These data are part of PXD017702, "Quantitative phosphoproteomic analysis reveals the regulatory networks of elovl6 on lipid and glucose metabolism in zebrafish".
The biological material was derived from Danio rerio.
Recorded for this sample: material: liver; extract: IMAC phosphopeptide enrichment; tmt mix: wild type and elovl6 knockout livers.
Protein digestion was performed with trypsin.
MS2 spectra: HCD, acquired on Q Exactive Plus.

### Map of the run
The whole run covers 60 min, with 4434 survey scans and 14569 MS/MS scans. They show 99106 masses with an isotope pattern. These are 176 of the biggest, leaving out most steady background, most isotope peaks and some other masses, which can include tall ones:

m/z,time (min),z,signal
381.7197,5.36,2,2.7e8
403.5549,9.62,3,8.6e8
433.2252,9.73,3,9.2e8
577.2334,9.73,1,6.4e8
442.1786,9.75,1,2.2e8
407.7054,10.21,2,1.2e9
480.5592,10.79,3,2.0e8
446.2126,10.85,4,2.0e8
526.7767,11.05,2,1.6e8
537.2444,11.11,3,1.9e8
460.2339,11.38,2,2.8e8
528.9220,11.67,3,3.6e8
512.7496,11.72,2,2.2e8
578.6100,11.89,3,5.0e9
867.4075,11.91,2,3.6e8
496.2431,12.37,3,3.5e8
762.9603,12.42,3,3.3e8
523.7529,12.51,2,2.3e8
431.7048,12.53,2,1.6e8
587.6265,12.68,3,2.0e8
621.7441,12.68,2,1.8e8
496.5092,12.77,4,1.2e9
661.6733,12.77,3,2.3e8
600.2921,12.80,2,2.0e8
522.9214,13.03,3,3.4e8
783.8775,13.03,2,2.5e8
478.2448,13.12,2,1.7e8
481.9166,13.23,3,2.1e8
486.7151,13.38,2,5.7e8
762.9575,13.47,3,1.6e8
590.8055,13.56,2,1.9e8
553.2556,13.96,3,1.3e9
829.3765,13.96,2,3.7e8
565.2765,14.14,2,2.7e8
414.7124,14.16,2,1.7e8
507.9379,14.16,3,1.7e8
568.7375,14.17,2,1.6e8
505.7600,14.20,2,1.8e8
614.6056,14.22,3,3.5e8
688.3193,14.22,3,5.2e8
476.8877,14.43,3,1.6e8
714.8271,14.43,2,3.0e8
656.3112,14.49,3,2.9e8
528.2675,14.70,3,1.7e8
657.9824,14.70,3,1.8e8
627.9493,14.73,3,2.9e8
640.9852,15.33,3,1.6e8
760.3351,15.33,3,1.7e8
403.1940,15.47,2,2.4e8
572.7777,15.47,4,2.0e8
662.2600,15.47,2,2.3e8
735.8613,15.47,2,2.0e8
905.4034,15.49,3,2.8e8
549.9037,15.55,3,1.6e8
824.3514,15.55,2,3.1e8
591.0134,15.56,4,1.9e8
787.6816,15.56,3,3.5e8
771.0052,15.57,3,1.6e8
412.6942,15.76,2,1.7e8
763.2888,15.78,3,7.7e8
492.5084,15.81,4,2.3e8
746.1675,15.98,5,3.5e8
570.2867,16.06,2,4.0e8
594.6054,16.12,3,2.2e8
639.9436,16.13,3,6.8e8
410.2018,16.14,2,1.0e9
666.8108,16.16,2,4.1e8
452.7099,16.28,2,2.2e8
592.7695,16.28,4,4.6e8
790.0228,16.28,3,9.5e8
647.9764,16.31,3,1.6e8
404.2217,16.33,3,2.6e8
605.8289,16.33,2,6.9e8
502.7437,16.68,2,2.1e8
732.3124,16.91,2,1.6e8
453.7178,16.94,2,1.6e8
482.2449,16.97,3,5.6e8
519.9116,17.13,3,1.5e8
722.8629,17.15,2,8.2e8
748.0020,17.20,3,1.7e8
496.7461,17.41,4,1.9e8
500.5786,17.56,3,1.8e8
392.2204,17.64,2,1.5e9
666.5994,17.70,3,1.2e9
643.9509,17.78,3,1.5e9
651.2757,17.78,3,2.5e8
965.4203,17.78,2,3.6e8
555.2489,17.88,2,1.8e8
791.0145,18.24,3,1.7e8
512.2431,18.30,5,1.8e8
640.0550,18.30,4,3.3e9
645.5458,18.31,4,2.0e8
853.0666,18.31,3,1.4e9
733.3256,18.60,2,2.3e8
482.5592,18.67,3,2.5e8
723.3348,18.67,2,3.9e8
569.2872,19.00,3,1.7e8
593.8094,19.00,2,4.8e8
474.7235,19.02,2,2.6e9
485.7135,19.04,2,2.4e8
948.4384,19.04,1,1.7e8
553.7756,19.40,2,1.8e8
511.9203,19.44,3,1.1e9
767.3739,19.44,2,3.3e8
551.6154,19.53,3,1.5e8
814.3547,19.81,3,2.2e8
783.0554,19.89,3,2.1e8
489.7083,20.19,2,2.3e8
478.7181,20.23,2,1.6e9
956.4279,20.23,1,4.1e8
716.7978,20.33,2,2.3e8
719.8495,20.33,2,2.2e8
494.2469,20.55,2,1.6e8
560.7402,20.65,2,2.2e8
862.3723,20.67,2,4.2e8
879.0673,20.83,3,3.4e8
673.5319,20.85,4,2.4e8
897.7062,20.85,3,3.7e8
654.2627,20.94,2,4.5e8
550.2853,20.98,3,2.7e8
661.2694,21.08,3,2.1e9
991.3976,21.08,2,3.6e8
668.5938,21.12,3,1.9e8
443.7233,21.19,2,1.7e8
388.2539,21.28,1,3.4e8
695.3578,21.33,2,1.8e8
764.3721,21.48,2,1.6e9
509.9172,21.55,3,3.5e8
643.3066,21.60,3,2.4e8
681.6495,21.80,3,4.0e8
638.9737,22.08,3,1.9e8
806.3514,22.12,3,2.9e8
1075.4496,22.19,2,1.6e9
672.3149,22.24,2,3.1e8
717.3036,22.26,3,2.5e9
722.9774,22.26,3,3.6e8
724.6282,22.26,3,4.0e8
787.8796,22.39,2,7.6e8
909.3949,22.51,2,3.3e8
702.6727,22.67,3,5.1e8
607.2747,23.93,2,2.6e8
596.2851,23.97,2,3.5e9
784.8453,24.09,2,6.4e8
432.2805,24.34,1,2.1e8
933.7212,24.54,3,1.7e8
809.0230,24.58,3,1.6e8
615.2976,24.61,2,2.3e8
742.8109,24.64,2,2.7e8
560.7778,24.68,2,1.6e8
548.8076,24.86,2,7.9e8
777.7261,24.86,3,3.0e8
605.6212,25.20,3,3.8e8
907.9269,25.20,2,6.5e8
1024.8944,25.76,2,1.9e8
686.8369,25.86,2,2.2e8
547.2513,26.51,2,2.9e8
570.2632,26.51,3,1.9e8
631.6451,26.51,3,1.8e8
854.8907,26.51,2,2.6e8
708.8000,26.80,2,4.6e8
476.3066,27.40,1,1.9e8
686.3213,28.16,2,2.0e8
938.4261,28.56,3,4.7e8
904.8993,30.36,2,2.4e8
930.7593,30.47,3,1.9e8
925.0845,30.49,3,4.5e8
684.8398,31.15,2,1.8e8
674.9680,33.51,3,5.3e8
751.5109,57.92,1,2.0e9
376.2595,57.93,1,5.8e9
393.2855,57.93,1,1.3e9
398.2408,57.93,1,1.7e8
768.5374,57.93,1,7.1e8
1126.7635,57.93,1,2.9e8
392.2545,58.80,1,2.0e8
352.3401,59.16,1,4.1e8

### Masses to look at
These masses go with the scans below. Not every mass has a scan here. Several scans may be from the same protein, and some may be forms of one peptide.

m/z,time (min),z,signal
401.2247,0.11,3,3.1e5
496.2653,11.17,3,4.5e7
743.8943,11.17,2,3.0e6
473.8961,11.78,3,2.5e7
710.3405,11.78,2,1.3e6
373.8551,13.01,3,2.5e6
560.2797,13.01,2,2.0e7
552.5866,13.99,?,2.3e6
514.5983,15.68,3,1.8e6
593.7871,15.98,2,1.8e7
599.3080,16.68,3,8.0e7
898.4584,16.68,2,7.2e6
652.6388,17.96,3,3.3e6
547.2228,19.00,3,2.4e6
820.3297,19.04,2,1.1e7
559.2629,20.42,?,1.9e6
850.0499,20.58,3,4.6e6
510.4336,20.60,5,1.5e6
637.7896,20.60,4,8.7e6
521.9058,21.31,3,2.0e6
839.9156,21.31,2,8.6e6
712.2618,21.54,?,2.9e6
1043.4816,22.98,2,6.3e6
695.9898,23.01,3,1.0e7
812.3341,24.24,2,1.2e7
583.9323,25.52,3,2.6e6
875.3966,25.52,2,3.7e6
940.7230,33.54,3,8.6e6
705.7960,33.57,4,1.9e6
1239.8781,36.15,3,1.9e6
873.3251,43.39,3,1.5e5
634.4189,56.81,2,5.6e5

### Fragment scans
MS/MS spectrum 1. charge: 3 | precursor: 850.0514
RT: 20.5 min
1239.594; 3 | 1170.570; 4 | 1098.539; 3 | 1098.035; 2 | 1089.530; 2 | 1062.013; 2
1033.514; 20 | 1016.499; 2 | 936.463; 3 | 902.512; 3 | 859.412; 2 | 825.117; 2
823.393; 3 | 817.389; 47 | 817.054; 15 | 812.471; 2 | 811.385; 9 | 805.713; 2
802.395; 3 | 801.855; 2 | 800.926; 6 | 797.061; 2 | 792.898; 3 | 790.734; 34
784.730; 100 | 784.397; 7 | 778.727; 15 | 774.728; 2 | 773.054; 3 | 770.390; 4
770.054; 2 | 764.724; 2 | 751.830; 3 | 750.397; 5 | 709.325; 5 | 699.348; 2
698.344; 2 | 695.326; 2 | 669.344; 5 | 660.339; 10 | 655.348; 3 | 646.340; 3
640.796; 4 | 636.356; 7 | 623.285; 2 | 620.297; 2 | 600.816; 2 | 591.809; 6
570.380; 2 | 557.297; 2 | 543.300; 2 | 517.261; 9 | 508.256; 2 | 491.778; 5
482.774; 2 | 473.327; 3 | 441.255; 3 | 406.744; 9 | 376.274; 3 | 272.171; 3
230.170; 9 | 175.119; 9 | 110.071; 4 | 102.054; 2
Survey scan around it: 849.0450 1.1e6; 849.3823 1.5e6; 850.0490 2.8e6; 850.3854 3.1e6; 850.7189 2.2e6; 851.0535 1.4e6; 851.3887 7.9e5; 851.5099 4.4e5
Assignments:
mz,ion
817.389,precursor-H3PO4(3+)
1033.514,y9
175.119,y1
230.170,cleaved tag
406.744,b5(2+)
517.261,y9(2+)
636.356,y5
709.325,b10-H3PO4(2+)
750.397,y6
491.778,b7-H3PO4(2+)
640.796,b9-H3PO4(2+)
110.071,imm(H)
1170.570,y10
441.255,b6-H3PO4(2+)
1239.594,y11-H3PO4
936.463,y8
102.054,imm(E)
557.297,b8-H3PO4(2+)
508.256,y9-H2O(2+)
620.297,y11-H3PO4(2+)
Ranking:
1. [TMT6plex]-PTLRDS[Phospho]TMS[Phospho]HPGENPHQVR | 0.95

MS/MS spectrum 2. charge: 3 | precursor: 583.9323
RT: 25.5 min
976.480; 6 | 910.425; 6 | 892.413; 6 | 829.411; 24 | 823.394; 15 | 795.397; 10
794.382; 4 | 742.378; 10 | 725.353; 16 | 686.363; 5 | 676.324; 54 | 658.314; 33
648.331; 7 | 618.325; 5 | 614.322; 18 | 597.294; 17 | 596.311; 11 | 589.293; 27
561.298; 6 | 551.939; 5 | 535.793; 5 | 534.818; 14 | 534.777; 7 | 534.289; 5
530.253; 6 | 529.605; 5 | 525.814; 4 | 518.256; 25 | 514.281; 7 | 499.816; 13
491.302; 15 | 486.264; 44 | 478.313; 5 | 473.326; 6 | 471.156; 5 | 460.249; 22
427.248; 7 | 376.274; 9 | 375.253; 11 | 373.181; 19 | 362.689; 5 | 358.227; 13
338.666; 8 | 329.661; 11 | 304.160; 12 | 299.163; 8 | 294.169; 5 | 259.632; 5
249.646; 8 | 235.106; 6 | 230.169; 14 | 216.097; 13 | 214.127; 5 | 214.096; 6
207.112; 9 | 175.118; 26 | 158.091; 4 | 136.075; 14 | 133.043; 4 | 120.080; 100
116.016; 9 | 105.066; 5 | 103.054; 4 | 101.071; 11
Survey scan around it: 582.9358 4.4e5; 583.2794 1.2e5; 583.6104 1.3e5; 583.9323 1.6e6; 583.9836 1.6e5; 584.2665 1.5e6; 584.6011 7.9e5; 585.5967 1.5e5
Assignments:
mz,ion
120.080,imm(F)
676.324,b4
486.264,y4-H3PO4
658.314,b4-H2O
589.293,b3
175.118,y1
518.256,b2
829.411,y7-H3PO4
373.181,y3-H3PO4
614.322,y5-H3PO4
823.394,b5
230.169,cleaved tag
216.097,internal-SQ
358.227,b1
304.160,y2
101.071,imm(Q)
742.378,y6-H3PO4
795.397,a5
207.112,internal-SF-CO
648.331,a4
235.106,internal-SF
976.480,y8-H3PO4
561.298,a3
910.425,b6
892.413,b6-H2O
471.156,y3
158.091,y1-NH3
133.043,imm(C(cam))
Ranking:
1. [TMT6plex]-QC[Carbamidomethyl]ASFSQQLS[Phospho]ER | 0.99

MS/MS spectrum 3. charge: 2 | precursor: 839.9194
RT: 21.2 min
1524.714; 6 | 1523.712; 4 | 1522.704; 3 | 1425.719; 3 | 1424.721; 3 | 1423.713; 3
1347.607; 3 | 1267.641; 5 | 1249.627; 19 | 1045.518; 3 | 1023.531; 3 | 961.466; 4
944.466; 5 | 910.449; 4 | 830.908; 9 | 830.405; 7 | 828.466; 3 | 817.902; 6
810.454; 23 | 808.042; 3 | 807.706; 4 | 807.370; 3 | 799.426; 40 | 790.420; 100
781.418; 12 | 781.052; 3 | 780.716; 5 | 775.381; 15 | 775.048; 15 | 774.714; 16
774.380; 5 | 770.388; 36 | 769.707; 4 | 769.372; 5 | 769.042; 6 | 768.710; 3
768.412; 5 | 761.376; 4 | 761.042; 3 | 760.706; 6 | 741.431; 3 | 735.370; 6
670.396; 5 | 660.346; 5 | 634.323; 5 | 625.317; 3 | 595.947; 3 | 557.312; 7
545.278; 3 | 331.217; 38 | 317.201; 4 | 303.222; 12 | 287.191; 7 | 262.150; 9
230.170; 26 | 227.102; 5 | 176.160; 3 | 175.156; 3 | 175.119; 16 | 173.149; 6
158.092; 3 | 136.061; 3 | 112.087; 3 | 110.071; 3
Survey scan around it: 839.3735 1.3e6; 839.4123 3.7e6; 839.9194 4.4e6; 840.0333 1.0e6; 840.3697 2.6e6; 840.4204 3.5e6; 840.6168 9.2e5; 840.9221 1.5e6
Assignments:
mz,ion
230.170,cleaved tag
175.119,y1
830.908,precursor-H2O(2+)
262.150,y2
735.370,b5
944.466,y8
634.323,b4
961.466,b7
317.201,b1
112.087,imm(R-NH3)
158.092,y1-NH3
1045.518,y9
Ranking:
1. [TMT6plex]-STSETPEVVEESR | 0.90

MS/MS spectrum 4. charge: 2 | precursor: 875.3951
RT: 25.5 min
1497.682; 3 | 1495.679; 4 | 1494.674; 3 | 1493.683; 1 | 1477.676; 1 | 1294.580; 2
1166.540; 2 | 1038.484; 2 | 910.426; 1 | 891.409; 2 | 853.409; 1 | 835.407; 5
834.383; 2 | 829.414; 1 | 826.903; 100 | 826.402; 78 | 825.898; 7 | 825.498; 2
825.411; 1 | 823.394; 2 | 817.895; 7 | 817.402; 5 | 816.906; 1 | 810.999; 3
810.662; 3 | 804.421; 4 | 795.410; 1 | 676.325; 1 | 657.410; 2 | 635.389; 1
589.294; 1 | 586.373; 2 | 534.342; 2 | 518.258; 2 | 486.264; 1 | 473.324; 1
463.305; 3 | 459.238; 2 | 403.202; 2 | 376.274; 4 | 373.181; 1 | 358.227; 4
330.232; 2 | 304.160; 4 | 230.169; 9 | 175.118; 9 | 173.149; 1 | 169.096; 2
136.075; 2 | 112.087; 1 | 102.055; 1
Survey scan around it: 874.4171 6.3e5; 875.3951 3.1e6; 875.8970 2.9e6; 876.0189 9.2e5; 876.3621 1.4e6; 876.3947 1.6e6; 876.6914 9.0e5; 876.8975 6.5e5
Same neutral mass as scan 2, at another charge and at about the same time. The peaks in common include that scan's b1, b2, b3, b4, b5, b6, y1 and y2.
Assignments:
mz,ion
826.903,precursor-H3PO4(2+) isotope
826.402,precursor-H3PO4(2+)
230.169,cleaved tag
175.118,y1
358.227,b1
304.160,y2
1294.580,y11-H3PO4
823.394,b5
1166.540,b8
330.232,a1
1038.484,b7
518.258,b2
112.087,imm(R-NH3)
910.426,b6
676.325,b4
102.055,imm(E)
373.181,y3-H3PO4
1477.676,b11-H3PO4
589.294,b3
829.414,y7-H3PO4
486.264,y4-H3PO4
Ranking:
1. [TMT6plex]-QC[Carbamidomethyl]ASFSQQLS[Phospho]ER | 0.99

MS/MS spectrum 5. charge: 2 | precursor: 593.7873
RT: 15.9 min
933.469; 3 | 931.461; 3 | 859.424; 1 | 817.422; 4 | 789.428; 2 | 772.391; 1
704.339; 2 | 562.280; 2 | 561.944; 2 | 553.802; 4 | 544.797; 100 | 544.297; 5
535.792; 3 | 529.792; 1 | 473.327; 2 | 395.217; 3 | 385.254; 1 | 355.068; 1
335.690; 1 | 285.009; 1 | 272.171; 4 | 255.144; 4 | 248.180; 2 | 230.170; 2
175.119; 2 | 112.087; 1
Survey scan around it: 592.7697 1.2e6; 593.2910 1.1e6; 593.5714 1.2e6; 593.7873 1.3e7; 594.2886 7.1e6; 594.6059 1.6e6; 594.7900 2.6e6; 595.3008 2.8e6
Assignments:
mz,ion
544.797,precursor-H3PO4(2+)
255.144,y2-NH3
817.422,b7-H3PO4
272.171,y2
175.119,y1
230.170,cleaved tag
704.339,b6-H3PO4
385.254,y3
772.391,y8-H3PO4
112.087,imm(R-NH3)
Ranking:
1. [TMT6plex]-SS[Phospho]SSGSIPR | 0.25
2. [TMT6plex]-SSSSGS[Phospho]IPR | 0.20
3. [TMT6plex]-SSS[Phospho]SGSIPR | 0.20
4. [TMT6plex]-SSSS[Phospho]GSIPR | 0.20

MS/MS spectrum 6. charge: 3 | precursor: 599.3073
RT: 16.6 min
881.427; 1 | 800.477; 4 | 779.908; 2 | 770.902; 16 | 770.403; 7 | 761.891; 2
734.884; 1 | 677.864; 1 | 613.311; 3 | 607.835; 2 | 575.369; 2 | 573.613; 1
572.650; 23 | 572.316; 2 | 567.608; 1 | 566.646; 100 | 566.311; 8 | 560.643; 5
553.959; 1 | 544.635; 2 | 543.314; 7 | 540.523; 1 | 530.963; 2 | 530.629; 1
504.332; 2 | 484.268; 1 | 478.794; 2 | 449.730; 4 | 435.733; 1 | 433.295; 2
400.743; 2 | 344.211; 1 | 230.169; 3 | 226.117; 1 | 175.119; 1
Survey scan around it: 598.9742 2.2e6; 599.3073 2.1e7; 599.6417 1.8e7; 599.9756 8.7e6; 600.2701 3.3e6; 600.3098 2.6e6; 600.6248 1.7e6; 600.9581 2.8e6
Assignments:
mz,ion
566.646,precursor-H3PO4(3+)
543.314,y8(2+)
800.477,y6
449.730,b6-H3PO4(2+)
230.169,cleaved tag
613.311,b4-H3PO4
504.332,y3
400.743,y6(2+)
575.369,y4
607.835,y9(2+)
433.295,y2
478.794,y7(2+)
677.864,y11-H3PO4(2+)
484.268,b3-H3PO4
344.211,b1
226.117,internal-PQ
Ranking:
1. [TMT6plex]-NAS[Phospho]EERPQAAGK[TMT6plex] | 0.99

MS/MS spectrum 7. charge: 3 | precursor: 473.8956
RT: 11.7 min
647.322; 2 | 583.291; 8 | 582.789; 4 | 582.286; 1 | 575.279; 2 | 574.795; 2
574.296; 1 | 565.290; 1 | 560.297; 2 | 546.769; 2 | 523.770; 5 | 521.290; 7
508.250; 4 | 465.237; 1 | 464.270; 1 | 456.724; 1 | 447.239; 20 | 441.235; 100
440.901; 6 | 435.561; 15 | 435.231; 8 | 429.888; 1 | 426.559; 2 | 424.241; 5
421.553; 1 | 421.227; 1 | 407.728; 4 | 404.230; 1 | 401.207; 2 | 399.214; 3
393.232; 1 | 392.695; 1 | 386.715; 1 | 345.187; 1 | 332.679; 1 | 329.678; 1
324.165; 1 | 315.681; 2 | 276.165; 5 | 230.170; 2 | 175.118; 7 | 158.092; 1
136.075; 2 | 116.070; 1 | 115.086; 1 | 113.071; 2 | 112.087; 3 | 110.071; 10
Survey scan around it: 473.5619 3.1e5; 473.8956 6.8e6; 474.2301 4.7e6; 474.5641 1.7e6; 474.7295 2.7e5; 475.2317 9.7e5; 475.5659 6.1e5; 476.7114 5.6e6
Assignments:
mz,ion
441.235,precursor-H3PO4(3+)
110.071,imm(H)
521.290,b3
175.118,y1
523.770,b7-H3PO4(2+)
276.165,y2
508.250,y4-H3PO4
407.728,b5(2+)
112.087,imm(R-NH3)
399.214,b5-NH3(2+)
230.170,cleaved tag
136.075,imm(Y)
574.795,b8-H3PO4(2+) isotope
401.207,y6-H3PO4(2+)
574.296,b8-H3PO4(2+)
345.187,y3-H3PO4
158.092,y1-NH3
464.270,b2
393.232,b1
465.237,y8-H3PO4(2+)
332.679,y5-H3PO4(2+)
329.678,b4(2+)
Ranking:
1. [TMT6plex]-YAGHRYS[Phospho]TR | 0.99

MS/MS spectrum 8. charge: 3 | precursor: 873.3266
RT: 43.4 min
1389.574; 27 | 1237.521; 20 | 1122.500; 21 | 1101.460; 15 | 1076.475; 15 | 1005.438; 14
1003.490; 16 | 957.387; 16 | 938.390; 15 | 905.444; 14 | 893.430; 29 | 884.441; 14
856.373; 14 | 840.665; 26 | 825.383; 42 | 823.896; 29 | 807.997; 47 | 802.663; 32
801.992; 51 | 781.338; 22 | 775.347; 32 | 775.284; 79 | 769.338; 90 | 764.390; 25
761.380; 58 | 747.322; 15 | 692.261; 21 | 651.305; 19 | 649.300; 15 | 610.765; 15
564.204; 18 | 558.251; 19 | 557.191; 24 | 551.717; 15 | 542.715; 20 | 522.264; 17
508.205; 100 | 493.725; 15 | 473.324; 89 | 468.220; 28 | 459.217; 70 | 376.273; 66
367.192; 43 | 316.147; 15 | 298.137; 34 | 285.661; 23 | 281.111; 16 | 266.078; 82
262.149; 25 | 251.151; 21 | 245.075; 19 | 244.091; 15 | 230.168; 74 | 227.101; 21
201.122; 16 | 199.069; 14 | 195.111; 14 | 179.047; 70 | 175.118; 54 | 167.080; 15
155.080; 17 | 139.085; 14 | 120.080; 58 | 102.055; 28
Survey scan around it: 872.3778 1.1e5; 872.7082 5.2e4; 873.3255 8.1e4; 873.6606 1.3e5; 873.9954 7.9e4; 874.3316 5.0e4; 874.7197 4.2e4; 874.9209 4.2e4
Assignments:
mz,ion
508.205,b6-H3PO4(2+)
230.168,cleaved tag
120.080,imm(F)
175.118,y1
367.192,b4-H3PO4(2+)
893.430,y7
102.055,imm(E)
840.665,precursor-H3PO4(3+)
764.390,y6
557.191,b6(2+)
285.661,b3-H3PO4(2+)
251.151,b2(2+)
1122.500,y9
1237.521,y10
651.305,y5
522.264,y4
551.717,b7-H3PO4(2+)
Ranking:
1. [TMT6plex]-RDS[Phospho]YS[Phospho]DST[Phospho]DNDELEEAFR | 0.65
2. [TMT6plex]-RDS[Phospho]YS[Phospho]DS[Phospho]TDNDELEEAFR | 0.20
3. [TMT6plex]-RDS[Phospho]YSDS[Phospho]T[Phospho]DNDELEEAFR | 0.10

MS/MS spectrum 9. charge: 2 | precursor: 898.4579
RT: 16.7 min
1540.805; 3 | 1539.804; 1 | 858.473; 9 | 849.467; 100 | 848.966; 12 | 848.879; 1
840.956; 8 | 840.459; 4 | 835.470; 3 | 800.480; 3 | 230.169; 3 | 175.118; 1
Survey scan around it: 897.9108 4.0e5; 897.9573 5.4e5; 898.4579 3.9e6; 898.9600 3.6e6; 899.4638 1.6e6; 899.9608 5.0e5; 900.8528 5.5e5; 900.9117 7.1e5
Assignments:
mz,ion
849.467,precursor-H3PO4(2+)
230.169,cleaved tag
800.480,y6
Ranking:
1. [TMT6plex]-NAS[Phospho]EERPQAAGK[TMT6plex] | 0.60

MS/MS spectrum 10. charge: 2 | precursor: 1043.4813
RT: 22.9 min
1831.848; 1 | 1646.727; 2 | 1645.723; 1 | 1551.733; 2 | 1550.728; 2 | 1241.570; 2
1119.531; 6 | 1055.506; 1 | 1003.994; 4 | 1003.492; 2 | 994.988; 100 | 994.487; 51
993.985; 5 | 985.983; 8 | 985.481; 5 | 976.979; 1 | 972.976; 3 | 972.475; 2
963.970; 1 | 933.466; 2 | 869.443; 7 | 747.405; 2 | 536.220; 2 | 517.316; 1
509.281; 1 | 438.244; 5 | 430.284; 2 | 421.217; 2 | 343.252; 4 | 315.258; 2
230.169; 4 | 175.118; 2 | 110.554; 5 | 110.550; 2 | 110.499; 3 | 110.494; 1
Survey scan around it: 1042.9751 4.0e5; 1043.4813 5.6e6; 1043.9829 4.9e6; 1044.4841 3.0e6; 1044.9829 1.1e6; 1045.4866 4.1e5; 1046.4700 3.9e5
Assignments:
mz,ion
994.988,precursor-H3PO4(2+) isotope
994.487,precursor-H3PO4(2+)
869.443,y9-H3PO4
1119.531,b9
438.244,y4-H3PO4
230.169,cleaved tag
343.252,b1
747.405,b5
1551.733,b14 isotope
933.466,b7
536.220,y4
175.118,y1
1550.728,b14
315.258,a1
430.284,b2
1646.727,y17-H3PO4 isotope
1241.570,y13-H3PO4
1645.723,y17-H3PO4
1055.506,y11-H3PO4
509.281,y5-H3PO4
517.316,b3
Ranking:
1. [TMT6plex]-LSSTEGEADGTTTAPPS[Phospho]R | 0.99

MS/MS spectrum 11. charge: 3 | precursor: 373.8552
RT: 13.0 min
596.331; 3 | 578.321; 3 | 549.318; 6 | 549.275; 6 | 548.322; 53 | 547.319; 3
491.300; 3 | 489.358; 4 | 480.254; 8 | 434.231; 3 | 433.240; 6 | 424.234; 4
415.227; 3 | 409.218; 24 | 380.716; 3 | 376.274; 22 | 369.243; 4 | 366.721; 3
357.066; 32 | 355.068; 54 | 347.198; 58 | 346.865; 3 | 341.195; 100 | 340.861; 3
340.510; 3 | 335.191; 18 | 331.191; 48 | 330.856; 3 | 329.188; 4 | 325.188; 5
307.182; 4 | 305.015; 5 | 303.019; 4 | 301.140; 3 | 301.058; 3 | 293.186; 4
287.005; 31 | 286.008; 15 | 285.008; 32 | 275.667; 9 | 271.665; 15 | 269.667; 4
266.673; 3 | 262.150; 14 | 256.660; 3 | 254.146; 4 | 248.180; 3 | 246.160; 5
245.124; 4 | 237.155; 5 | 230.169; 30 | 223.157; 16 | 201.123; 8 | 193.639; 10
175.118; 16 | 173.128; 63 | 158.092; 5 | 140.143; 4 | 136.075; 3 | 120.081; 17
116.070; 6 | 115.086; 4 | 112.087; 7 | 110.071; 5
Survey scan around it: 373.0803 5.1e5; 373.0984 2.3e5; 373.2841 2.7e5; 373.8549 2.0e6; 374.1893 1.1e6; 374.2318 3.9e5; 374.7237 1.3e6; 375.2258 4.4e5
Assignments:
mz,ion
341.195,precursor-H3PO4(3+)
230.169,cleaved tag
409.218,y3
120.081,imm(F)
175.118,y1
271.665,b3-H3PO4(2+)
262.150,y2
193.639,b1(2+)
480.254,y4
112.087,imm(R-NH3)
549.275,y5-H3PO4
158.092,y1-NH3
237.155,b2(2+)
424.234,b6-H3PO4(2+)
307.182,b4-H3PO4(2+)
245.124,y2-NH3
380.716,b5-H3PO4(2+)
Ranking:
1. [TMT6plex]-RSS[Phospho]AFSR | 0.95
2. [TMT6plex]-RS[Phospho]SAFSR | 0.05

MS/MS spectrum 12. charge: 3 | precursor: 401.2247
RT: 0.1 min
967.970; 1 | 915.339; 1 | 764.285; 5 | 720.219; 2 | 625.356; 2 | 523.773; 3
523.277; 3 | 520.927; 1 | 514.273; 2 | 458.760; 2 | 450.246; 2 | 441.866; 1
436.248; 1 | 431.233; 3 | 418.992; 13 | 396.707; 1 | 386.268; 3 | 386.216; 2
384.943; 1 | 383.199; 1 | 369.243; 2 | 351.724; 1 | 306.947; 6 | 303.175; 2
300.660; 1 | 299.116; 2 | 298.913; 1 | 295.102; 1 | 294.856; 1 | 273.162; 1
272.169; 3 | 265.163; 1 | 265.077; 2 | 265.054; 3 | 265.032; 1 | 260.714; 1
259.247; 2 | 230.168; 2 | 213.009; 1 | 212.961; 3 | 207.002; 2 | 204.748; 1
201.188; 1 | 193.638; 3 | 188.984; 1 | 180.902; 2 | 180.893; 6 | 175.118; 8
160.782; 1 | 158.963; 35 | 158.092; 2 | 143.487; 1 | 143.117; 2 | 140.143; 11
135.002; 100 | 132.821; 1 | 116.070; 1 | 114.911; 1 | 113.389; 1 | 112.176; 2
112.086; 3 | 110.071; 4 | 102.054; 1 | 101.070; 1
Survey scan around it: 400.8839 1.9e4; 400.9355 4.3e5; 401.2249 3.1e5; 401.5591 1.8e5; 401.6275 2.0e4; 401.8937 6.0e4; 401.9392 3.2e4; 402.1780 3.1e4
Assignments:
mz,ion
175.118,y1
193.638,b1(2+)
112.086,imm(R-NH3)
431.233,y3
386.268,b1
450.246,b5(2+)
386.216,b4(2+)
514.273,b6(2+)
230.168,cleaved tag
303.175,y2
158.092,y1-NH3
625.356,b3-NH3
101.070,imm(Q)
102.054,imm(E)
Ranking:
1. [TMT6plex]-RQQEQQR | 0.90

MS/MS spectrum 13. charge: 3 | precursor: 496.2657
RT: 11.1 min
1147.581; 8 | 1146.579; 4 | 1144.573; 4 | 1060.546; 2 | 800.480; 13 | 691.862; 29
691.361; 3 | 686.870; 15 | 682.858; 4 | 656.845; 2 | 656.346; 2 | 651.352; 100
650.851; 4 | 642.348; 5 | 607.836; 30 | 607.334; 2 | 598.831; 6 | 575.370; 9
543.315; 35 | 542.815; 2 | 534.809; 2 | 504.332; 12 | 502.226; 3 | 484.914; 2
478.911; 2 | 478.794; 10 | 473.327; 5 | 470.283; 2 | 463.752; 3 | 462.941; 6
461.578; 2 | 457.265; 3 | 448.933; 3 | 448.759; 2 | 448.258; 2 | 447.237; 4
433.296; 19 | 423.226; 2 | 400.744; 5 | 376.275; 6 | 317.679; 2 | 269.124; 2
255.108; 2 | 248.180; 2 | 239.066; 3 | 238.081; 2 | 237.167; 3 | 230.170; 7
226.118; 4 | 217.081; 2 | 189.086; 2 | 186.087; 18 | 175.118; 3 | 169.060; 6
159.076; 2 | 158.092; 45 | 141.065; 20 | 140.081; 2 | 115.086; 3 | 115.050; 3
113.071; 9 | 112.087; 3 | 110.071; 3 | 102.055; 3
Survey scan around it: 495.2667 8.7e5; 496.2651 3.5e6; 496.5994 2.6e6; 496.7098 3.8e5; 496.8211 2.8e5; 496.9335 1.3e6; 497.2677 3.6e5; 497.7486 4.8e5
Against scan 6, this peptide measures about 309.12 Da lighter. The peaks in common include that scan's y2, y3, y4, y6, y6(2+), y7(2+), y8(2+) and y9(2+).
Assignments:
mz,ion
651.352,y10(2+)
158.092,a2
543.315,y8(2+)
607.836,y9(2+)
141.065,internal-AS-H2O
433.296,y2
186.087,b2
686.870,y11(2+)
800.480,y6
504.332,y3
478.794,y7(2+)
575.370,y4
230.170,cleaved tag
376.275,y1
598.831,y9-H2O(2+)
169.060,b2-NH3
642.348,y10-H2O(2+)
400.744,y6(2+)
226.118,internal-PQ
502.226,internal-SEER
112.087,imm(R-NH3)
102.055,imm(E)
470.283,y7-NH3(2+)
255.108,b3-H2O
217.081,internal-SE
189.086,internal-SE-CO
159.076,internal-AS
Ranking:
1. NASEERPQAAGK[TMT6plex] | 0.99

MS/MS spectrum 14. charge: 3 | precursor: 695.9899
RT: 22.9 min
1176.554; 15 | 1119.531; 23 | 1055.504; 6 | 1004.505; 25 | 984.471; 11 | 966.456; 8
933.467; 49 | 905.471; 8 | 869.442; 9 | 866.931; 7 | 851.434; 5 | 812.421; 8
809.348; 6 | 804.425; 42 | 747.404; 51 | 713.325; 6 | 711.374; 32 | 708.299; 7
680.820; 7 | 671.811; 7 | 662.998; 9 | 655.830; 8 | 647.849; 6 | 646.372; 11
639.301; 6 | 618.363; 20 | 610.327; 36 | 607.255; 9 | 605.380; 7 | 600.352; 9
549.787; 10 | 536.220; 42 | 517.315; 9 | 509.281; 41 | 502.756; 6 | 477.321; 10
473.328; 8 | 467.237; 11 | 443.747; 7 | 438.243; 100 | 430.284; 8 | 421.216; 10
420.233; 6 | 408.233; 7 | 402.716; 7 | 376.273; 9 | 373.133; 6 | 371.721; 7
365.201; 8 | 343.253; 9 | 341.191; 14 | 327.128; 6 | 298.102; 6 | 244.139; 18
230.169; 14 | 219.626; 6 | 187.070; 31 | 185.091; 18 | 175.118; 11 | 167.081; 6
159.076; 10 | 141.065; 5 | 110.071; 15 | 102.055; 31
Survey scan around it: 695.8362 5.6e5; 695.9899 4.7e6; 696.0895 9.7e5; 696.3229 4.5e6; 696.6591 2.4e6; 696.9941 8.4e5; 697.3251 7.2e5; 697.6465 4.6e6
Same neutral mass as scan 10, in a different charge state and at about the same time. Shared peaks include that scan's b1, b2, b3, b5, b7, b9, y1 and y4.
Assignments:
mz,ion
438.243,y4-H3PO4
747.404,b5
933.467,b7
804.425,b6
536.220,y4
509.281,y5-H3PO4
610.327,y6-H3PO4
711.374,y7-H3PO4
102.055,imm(E)
187.070,internal-EG
1004.505,b8
1119.531,b9
618.363,b4
244.139,y2-H3PO4
1176.554,b10
341.191,y3-H3PO4
230.169,cleaved tag
984.471,y10-H3PO4
175.118,y1
159.076,internal-GT
600.352,b4-H2O
607.255,y5
343.253,b1
517.315,b3
869.442,y9-H3PO4
430.284,b2
905.471,a7
812.421,y8-H3PO4
708.299,y6
219.626,y4-H3PO4(2+)
809.348,y7
373.133,internal-GEAD
1055.504,y11-H3PO4
141.065,internal-GT-H2O
Ranking:
1. [TMT6plex]-LSSTEGEADGTTTAPPS[Phospho]R | 0.99

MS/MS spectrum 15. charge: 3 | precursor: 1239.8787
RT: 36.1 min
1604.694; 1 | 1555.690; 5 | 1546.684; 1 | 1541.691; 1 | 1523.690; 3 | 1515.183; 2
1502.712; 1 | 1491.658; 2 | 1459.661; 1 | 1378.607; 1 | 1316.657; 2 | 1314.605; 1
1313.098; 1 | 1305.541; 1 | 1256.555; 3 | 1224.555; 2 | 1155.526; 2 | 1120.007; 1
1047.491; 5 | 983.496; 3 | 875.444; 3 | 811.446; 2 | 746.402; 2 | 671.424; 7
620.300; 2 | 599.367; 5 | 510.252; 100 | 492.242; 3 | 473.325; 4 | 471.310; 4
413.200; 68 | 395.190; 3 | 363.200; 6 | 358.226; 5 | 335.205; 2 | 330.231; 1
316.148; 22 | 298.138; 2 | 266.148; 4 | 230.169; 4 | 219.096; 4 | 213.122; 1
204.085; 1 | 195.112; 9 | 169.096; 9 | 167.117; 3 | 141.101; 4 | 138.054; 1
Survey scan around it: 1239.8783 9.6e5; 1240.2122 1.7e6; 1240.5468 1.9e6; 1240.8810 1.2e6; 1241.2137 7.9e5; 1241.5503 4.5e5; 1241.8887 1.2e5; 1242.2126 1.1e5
Assignments:
mz,ion
510.252,y5
413.200,y4
316.148,y3
195.112,internal-PP
169.096,internal-PA
363.200,internal-PPPA
358.226,b1
1047.491,b7
599.367,b3
1555.690,b24-H3PO4(2+)
266.148,internal-PPA
230.169,cleaved tag
471.310,b2
141.101,internal-PA-CO
219.096,y2
167.117,internal-PP-CO
492.242,y5-H2O
1256.555,b19-H3PO4(2+)
875.444,b5
983.496,b7-CH4SO
395.190,y4-H2O
811.446,b5-CH4SO
746.402,b4
1155.526,b17-H3PO4(2+)
620.300,y6-H2O
1491.658,b23-H3PO4(2+)
298.138,y3-H2O
1120.007,b16-H3PO4(2+)
1305.541,b19(2+)
330.231,a1
1378.607,b10-H3PO4
1313.098,b20-H3PO4(2+)
Ranking:
1. [TMT6plex]-QLQM[Oxidation]EGDFS[Phospho]DDDADSK[TMT6plex]ASDLNENQPPPAE | 0.65
2. [TMT6plex]-QLQM[Oxidation]EGDFSDDDADS[Phospho]K[TMT6plex]ASDLNENQPPPAE | 0.30

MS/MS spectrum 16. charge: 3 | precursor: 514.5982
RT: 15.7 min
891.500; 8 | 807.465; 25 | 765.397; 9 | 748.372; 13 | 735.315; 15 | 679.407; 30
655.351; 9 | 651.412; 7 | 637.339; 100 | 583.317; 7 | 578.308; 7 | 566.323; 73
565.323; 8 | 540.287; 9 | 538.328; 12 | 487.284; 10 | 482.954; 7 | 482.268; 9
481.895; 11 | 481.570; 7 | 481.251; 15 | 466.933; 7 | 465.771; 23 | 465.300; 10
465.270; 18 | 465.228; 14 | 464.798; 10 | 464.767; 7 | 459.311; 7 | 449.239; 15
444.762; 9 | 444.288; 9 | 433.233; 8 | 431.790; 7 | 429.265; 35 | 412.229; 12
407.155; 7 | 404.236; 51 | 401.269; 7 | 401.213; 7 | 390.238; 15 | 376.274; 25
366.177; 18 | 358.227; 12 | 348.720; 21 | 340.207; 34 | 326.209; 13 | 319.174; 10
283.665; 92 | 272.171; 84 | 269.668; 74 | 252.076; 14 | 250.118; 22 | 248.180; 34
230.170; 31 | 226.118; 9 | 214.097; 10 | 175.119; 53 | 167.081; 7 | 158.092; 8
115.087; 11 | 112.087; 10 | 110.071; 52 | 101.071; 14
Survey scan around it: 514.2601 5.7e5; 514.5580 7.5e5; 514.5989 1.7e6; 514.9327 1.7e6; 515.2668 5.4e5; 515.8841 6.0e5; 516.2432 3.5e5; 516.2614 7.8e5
Assignments:
mz,ion
637.339,y6-H3PO4
283.665,b3(2+)
272.171,y2
566.323,b3
175.119,y1
110.071,imm(H)
404.236,b5(2+)
429.265,b2
340.207,b4(2+)
230.170,cleaved tag
679.407,b4
807.465,b5
735.315,y6
101.071,imm(Q)
358.227,b1
538.328,a3
412.229,y4-H3PO4
319.174,y6-H3PO4(2+)
112.087,imm(R-NH3)
540.287,y5-H3PO4
226.118,internal-QP
765.397,y7-H3PO4
158.092,y1-NH3
401.269,a2
651.412,a4
Ranking:
1. [TMT6plex]-QAHLQPQAS[Phospho]PR | 0.99

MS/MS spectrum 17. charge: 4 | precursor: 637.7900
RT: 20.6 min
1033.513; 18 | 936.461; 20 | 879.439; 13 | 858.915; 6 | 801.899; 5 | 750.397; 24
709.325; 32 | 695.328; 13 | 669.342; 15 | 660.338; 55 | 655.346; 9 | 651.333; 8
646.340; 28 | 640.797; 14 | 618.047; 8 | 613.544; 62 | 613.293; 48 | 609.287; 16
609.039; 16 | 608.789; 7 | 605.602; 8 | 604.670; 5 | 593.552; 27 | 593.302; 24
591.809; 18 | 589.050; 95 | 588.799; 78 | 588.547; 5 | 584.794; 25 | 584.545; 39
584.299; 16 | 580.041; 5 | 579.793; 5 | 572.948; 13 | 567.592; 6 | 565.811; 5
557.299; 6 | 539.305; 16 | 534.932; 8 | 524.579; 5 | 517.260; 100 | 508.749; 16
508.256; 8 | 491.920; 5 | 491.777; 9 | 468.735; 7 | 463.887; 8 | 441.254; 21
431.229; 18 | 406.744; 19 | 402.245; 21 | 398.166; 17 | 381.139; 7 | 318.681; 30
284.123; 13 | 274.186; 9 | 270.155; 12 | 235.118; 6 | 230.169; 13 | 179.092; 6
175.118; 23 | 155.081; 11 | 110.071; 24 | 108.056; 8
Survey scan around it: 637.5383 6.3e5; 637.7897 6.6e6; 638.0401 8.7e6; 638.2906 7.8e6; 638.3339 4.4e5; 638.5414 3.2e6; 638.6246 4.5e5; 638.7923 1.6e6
Same neutral mass as scan 1, in a different charge state and at about the same time. Shared peaks include that scan's b5(2+), y1, y6, y8, y9 and y9(2+).
Assignments:
mz,ion
517.260,y9(2+)
613.544,precursor-H3PO4(4+) isotope
613.293,precursor-H3PO4(4+)
709.325,b10-H3PO4(2+)
318.681,y5(2+)
110.071,imm(H)
750.397,y6
175.118,y1
402.245,y3
441.254,b6-H3PO4(2+)
936.461,y8
406.744,b5(2+)
1033.513,y9
398.166,internal-PGEN
539.305,y4
508.749,y9-NH3(2+)
640.797,b9-H3PO4(2+)
230.169,cleaved tag
879.439,y7
284.123,internal-PGE
270.155,y4(2+)
491.777,b7-H3PO4(2+)
274.186,y2
508.256,y9-H2O(2+)
468.735,y8(2+)
557.299,b8-H3PO4(2+)
Ranking:
1. [TMT6plex]-PTLRDS[Phospho]TMS[Phospho]HPGENPHQVR | 0.95

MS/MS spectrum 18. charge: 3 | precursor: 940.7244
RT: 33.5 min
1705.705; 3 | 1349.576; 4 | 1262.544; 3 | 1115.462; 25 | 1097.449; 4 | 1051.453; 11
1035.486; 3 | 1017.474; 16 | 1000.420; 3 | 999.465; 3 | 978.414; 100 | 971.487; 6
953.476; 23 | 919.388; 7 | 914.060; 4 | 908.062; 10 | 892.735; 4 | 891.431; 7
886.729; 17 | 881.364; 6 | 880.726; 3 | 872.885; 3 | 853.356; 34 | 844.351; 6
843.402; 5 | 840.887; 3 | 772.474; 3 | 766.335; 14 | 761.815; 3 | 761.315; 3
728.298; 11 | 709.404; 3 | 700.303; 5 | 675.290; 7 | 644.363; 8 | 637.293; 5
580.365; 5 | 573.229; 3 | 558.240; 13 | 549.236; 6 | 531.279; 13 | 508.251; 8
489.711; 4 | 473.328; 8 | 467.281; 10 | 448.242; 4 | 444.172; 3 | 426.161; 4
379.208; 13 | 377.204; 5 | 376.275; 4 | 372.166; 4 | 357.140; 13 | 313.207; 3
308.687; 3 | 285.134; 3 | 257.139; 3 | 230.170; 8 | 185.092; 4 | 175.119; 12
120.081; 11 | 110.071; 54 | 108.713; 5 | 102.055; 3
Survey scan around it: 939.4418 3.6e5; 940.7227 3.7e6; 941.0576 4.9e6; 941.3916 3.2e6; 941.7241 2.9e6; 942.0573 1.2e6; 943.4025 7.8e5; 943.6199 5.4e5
Assignments:
mz,ion
978.414,y8
110.071,imm(H)
853.356,y15(2+)
1017.474,b7-H3PO4
766.335,y6
379.208,y3
558.240,y9(2+)
531.279,b3-H3PO4
357.140,internal-DPSG
175.119,y1
120.081,imm(F)
1051.453,b7-CH4SO
908.062,precursor-H3PO4(3+)
644.363,b4-H3PO4
508.251,y4
230.170,cleaved tag
919.388,precursor-CH4SO(3+)
675.290,y11(2+)
881.364,y7
549.236,y9-H2O(2+)
844.351,y15-H2O(2+)
637.293,y5
377.204,b1
372.166,internal-SFH
1097.449,b7-H2O
489.711,y8(2+)
448.242,b2
185.092,internal-PS
1349.576,y11
444.172,internal-PSGDS
1262.544,y10
285.134,internal-FH
761.815,y13(2+) isotope
1000.420,b6
102.055,imm(E)
761.315,y13(2+)
257.139,internal-FH-CO
872.885,b14-H3PO4(2+)
Ranking:
1. [TMT6plex]-M[Oxidation]AT[Phospho]IEEDPSGDSFHPDEEEGFR | 0.99

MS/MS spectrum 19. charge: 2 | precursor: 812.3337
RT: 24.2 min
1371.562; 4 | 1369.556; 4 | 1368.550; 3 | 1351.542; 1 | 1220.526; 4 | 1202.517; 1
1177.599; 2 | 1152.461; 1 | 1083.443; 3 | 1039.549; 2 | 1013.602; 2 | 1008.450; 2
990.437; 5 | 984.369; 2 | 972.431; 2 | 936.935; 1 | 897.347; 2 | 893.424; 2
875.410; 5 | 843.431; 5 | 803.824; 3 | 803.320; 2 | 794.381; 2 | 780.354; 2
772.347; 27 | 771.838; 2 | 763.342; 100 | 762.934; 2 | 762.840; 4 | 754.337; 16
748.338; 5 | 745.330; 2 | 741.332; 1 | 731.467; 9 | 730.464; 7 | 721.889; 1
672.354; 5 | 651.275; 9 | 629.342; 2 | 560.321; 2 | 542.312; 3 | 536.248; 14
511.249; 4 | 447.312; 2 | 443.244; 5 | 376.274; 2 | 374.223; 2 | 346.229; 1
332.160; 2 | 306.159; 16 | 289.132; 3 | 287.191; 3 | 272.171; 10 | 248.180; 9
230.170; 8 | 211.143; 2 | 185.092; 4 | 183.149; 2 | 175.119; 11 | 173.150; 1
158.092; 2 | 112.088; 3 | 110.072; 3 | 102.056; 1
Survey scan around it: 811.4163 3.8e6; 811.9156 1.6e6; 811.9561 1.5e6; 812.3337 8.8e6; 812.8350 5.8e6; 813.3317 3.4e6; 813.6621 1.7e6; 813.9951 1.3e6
Assignments:
mz,ion
763.342,precursor-H3PO4(2+)
306.159,y2
536.248,y4
175.119,y1
651.275,y5
230.170,cleaved tag
443.244,b3-H3PO4
990.437,b8-H3PO4
875.410,b7-H3PO4
1220.526,b10-H3PO4
287.191,b1
1083.443,y9
289.132,y2-NH3
112.088,imm(R-NH3)
542.312,b4-H3PO4
803.824,precursor-NH3(2+)
158.092,y1-NH3
984.369,y8
374.223,b2
803.320,precursor-H2O(2+)
897.347,y7
629.342,b5-H3PO4
1152.461,y10-H3PO4
346.229,a2
102.056,imm(E)
Ranking:
1. [TMT6plex]-GSS[Phospho]VSMDDTEMR | 0.98

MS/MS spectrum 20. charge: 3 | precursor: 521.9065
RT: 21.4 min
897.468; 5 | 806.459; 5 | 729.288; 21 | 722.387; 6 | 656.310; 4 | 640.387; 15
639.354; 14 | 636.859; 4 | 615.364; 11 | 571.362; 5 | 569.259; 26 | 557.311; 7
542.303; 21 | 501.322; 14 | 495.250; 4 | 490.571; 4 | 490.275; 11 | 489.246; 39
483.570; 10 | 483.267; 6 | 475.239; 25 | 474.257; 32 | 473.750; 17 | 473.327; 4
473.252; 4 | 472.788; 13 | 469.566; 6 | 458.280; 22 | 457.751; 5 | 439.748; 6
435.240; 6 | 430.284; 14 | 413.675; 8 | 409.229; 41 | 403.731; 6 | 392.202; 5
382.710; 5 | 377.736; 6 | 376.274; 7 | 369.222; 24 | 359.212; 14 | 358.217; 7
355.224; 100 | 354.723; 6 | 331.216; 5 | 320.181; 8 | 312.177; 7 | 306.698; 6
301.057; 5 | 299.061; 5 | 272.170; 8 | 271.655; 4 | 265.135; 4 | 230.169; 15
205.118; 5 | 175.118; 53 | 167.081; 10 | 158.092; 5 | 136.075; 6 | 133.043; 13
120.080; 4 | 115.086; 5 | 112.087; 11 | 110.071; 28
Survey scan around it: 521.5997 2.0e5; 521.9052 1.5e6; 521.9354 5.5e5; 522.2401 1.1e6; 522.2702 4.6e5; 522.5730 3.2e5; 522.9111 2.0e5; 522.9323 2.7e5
Assignments:
mz,ion
175.118,y1
409.229,y3
489.246,precursor-H3PO4(3+)
110.071,imm(H)
569.259,y4
458.280,b2
729.288,y5
230.169,cleaved tag
640.387,b4-H3PO4
430.284,a2
359.212,b1
133.043,imm(C(cam))
112.087,imm(R-NH3)
413.675,y6(2+)
312.177,y2
205.118,y3(2+)
158.092,y1-NH3
897.468,b6-H3PO4
571.362,b3
331.216,a1
392.202,y3-NH3
Ranking:
1. [TMT6plex]-EVLS[Phospho]PC[Carbamidomethyl]C[Carbamidomethyl]PHR | 0.99

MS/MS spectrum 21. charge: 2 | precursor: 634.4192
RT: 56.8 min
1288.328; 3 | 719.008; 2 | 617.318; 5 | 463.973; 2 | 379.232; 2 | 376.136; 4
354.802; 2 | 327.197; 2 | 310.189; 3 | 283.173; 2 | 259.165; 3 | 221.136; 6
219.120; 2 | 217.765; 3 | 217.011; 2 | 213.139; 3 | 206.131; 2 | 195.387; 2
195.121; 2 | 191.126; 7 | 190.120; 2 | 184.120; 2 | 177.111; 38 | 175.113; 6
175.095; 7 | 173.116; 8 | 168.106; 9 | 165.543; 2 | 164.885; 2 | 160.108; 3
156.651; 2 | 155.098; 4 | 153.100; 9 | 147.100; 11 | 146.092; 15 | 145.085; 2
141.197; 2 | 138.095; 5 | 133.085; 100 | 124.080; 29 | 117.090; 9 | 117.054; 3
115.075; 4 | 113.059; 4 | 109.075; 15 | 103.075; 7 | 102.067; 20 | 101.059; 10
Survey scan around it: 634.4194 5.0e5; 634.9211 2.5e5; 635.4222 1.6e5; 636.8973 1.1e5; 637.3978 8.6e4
Assignments: nothing assigned
Ranking: no reliable match

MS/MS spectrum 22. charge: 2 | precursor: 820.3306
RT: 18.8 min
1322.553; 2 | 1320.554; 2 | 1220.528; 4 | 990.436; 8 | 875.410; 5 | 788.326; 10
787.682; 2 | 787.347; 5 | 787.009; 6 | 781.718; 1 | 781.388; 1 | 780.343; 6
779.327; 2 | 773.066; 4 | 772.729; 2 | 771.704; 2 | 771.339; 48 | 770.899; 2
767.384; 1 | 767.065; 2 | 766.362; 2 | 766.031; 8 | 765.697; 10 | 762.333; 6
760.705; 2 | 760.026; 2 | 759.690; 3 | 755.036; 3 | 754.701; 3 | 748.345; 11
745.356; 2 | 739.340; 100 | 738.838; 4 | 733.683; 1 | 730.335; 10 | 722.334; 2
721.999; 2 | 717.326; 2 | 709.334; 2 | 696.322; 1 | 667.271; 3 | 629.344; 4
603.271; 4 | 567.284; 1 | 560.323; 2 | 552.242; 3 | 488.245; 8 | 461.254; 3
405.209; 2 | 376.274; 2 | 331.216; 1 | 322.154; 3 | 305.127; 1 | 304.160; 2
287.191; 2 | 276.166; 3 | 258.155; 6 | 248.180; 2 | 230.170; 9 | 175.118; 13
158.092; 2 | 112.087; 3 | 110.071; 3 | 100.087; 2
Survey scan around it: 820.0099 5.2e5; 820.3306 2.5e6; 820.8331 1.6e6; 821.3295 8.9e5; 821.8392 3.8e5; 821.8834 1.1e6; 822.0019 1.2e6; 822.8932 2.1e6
Against scan 19, this peptide measures about 15.99 Da heavier. Recurring here: scan 19's b1 and y1. Moved by the same mass: scan 19's y2 to 322.154, y4 to 552.242, y5 to 667.271.
Assignments:
mz,ion
771.339,precursor-H3PO4(2+)
175.118,y1
788.326,precursor-CH4SO(2+)
230.170,cleaved tag
990.436,b8-H3PO4
488.245,y4-CH4SO
258.155,y2-CH4SO
875.410,b7-H3PO4
1220.528,b10-H3PO4
603.271,y5-CH4SO
629.344,b5-H3PO4
552.242,y4
322.154,y2
667.271,y5
112.087,imm(R-NH3)
461.254,b3
560.323,b4
158.092,y1-NH3
287.191,b1
305.127,y2-NH3
Ranking:
1. [TMT6plex]-GSSVS[Phospho]MDDTEM[Oxidation]R | 0.99

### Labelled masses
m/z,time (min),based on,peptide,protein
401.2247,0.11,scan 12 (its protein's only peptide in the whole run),[TMT6plex]-RQQEQQR,stk3 (rests on one peptide)
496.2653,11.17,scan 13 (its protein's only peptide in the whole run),NASEERPQAAGK[TMT6plex],ddrgk1 (rests on one peptide)
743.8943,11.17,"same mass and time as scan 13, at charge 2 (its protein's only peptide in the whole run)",NASEERPQAAGK[TMT6plex],ddrgk1 (rests on one peptide)
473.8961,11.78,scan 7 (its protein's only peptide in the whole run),[TMT6plex]-YAGHRYS[Phospho]TR,cldn12 (rests on one peptide)
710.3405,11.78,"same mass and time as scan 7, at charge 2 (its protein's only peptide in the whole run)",[TMT6plex]-YAGHRYS[Phospho]TR,cldn12 (rests on one peptide)
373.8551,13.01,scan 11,[TMT6plex]-RSS[Phospho]AFSR (site uncertain),ccr2
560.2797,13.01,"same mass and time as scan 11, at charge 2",[TMT6plex]-RSS[Phospho]AFSR (site uncertain),ccr2
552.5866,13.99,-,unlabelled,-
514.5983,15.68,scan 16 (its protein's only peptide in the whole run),[TMT6plex]-QAHLQPQAS[Phospho]PR,ptpn13 (rests on one peptide)
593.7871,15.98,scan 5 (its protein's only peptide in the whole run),[TMT6plex]-SS[Phospho]SSGSIPR (only a guess),"krt8 (or a close relative), if the peptide is right (rests on one peptide)"
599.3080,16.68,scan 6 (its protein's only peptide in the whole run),[TMT6plex]-NAS[Phospho]EERPQAAGK[TMT6plex],ddrgk1 (rests on one peptide)
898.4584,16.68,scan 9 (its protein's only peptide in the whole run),[TMT6plex]-NAS[Phospho]EERPQAAGK[TMT6plex] (uncertain),"ddrgk1, if the peptide is right (rests on one peptide)"
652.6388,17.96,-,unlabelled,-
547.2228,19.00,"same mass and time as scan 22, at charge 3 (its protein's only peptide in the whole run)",[TMT6plex]-GSSVS[Phospho]MDDTEM[Oxidation]R,vapa (rests on one peptide)
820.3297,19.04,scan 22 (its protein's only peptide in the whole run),[TMT6plex]-GSSVS[Phospho]MDDTEM[Oxidation]R,vapa (rests on one peptide)
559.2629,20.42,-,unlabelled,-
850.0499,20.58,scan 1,[TMT6plex]-PTLRDS[Phospho]TMS[Phospho]HPGENPHQVR,prkci
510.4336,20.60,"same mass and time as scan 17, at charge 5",[TMT6plex]-PTLRDS[Phospho]TMS[Phospho]HPGENPHQVR,prkci
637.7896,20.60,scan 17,[TMT6plex]-PTLRDS[Phospho]TMS[Phospho]HPGENPHQVR,prkci
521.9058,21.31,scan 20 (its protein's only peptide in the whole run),[TMT6plex]-EVLS[Phospho]PC[Carbamidomethyl]C[Carbamidomethyl]PHR,misp (rests on one peptide)
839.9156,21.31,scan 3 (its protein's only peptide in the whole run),[TMT6plex]-STSETPEVVEESR,tex264a (rests on one peptide)
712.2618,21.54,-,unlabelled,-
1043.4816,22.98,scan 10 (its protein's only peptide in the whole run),[TMT6plex]-LSSTEGEADGTTTAPPS[Phospho]R,clip1a (rests on one peptide)
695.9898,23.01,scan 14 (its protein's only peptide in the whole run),[TMT6plex]-LSSTEGEADGTTTAPPS[Phospho]R,clip1a (rests on one peptide)
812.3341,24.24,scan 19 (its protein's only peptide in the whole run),[TMT6plex]-GSS[Phospho]VSMDDTEMR,vapa (rests on one peptide)
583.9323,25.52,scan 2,[TMT6plex]-QC[Carbamidomethyl]ASFSQQLS[Phospho]ER,ccr2
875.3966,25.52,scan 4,[TMT6plex]-QC[Carbamidomethyl]ASFSQQLS[Phospho]ER,ccr2
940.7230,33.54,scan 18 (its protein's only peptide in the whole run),[TMT6plex]-M[Oxidation]AT[Phospho]IEEDPSGDSFHPDEEEGFR,adam17a (rests on one peptide)
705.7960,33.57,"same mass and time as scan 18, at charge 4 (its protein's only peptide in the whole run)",[TMT6plex]-M[Oxidation]AT[Phospho]IEEDPSGDSFHPDEEEGFR,adam17a (rests on one peptide)
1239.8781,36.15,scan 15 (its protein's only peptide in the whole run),[TMT6plex]-QLQM[Oxidation]EGDFS[Phospho]DDDADSK[TMT6plex]ASDLNENQPPPAE (site uncertain),myh10 (rests on one peptide)
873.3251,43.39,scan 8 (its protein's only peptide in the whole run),[TMT6plex]-RDS[Phospho]YS[Phospho]DST[Phospho]DNDELEEAFR (site uncertain),ptpn13 (rests on one peptide)
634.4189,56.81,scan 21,unlabelled,-

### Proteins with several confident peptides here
- Scans 2, 4 and 11: 2 peptides of C-C chemokine receptor type 5 (ccr2, A0AC58HIY6). These scans cover residues 325-343 of its 353 residues.
- Scans 8 and 16: 2 peptides of Tyrosine-protein phosphatase non-receptor type 13 isoform X1 (ptpn13, A0AB32T9N8). These scans cover residues 1609-1619 and 1649-1666 of its 2525 residues.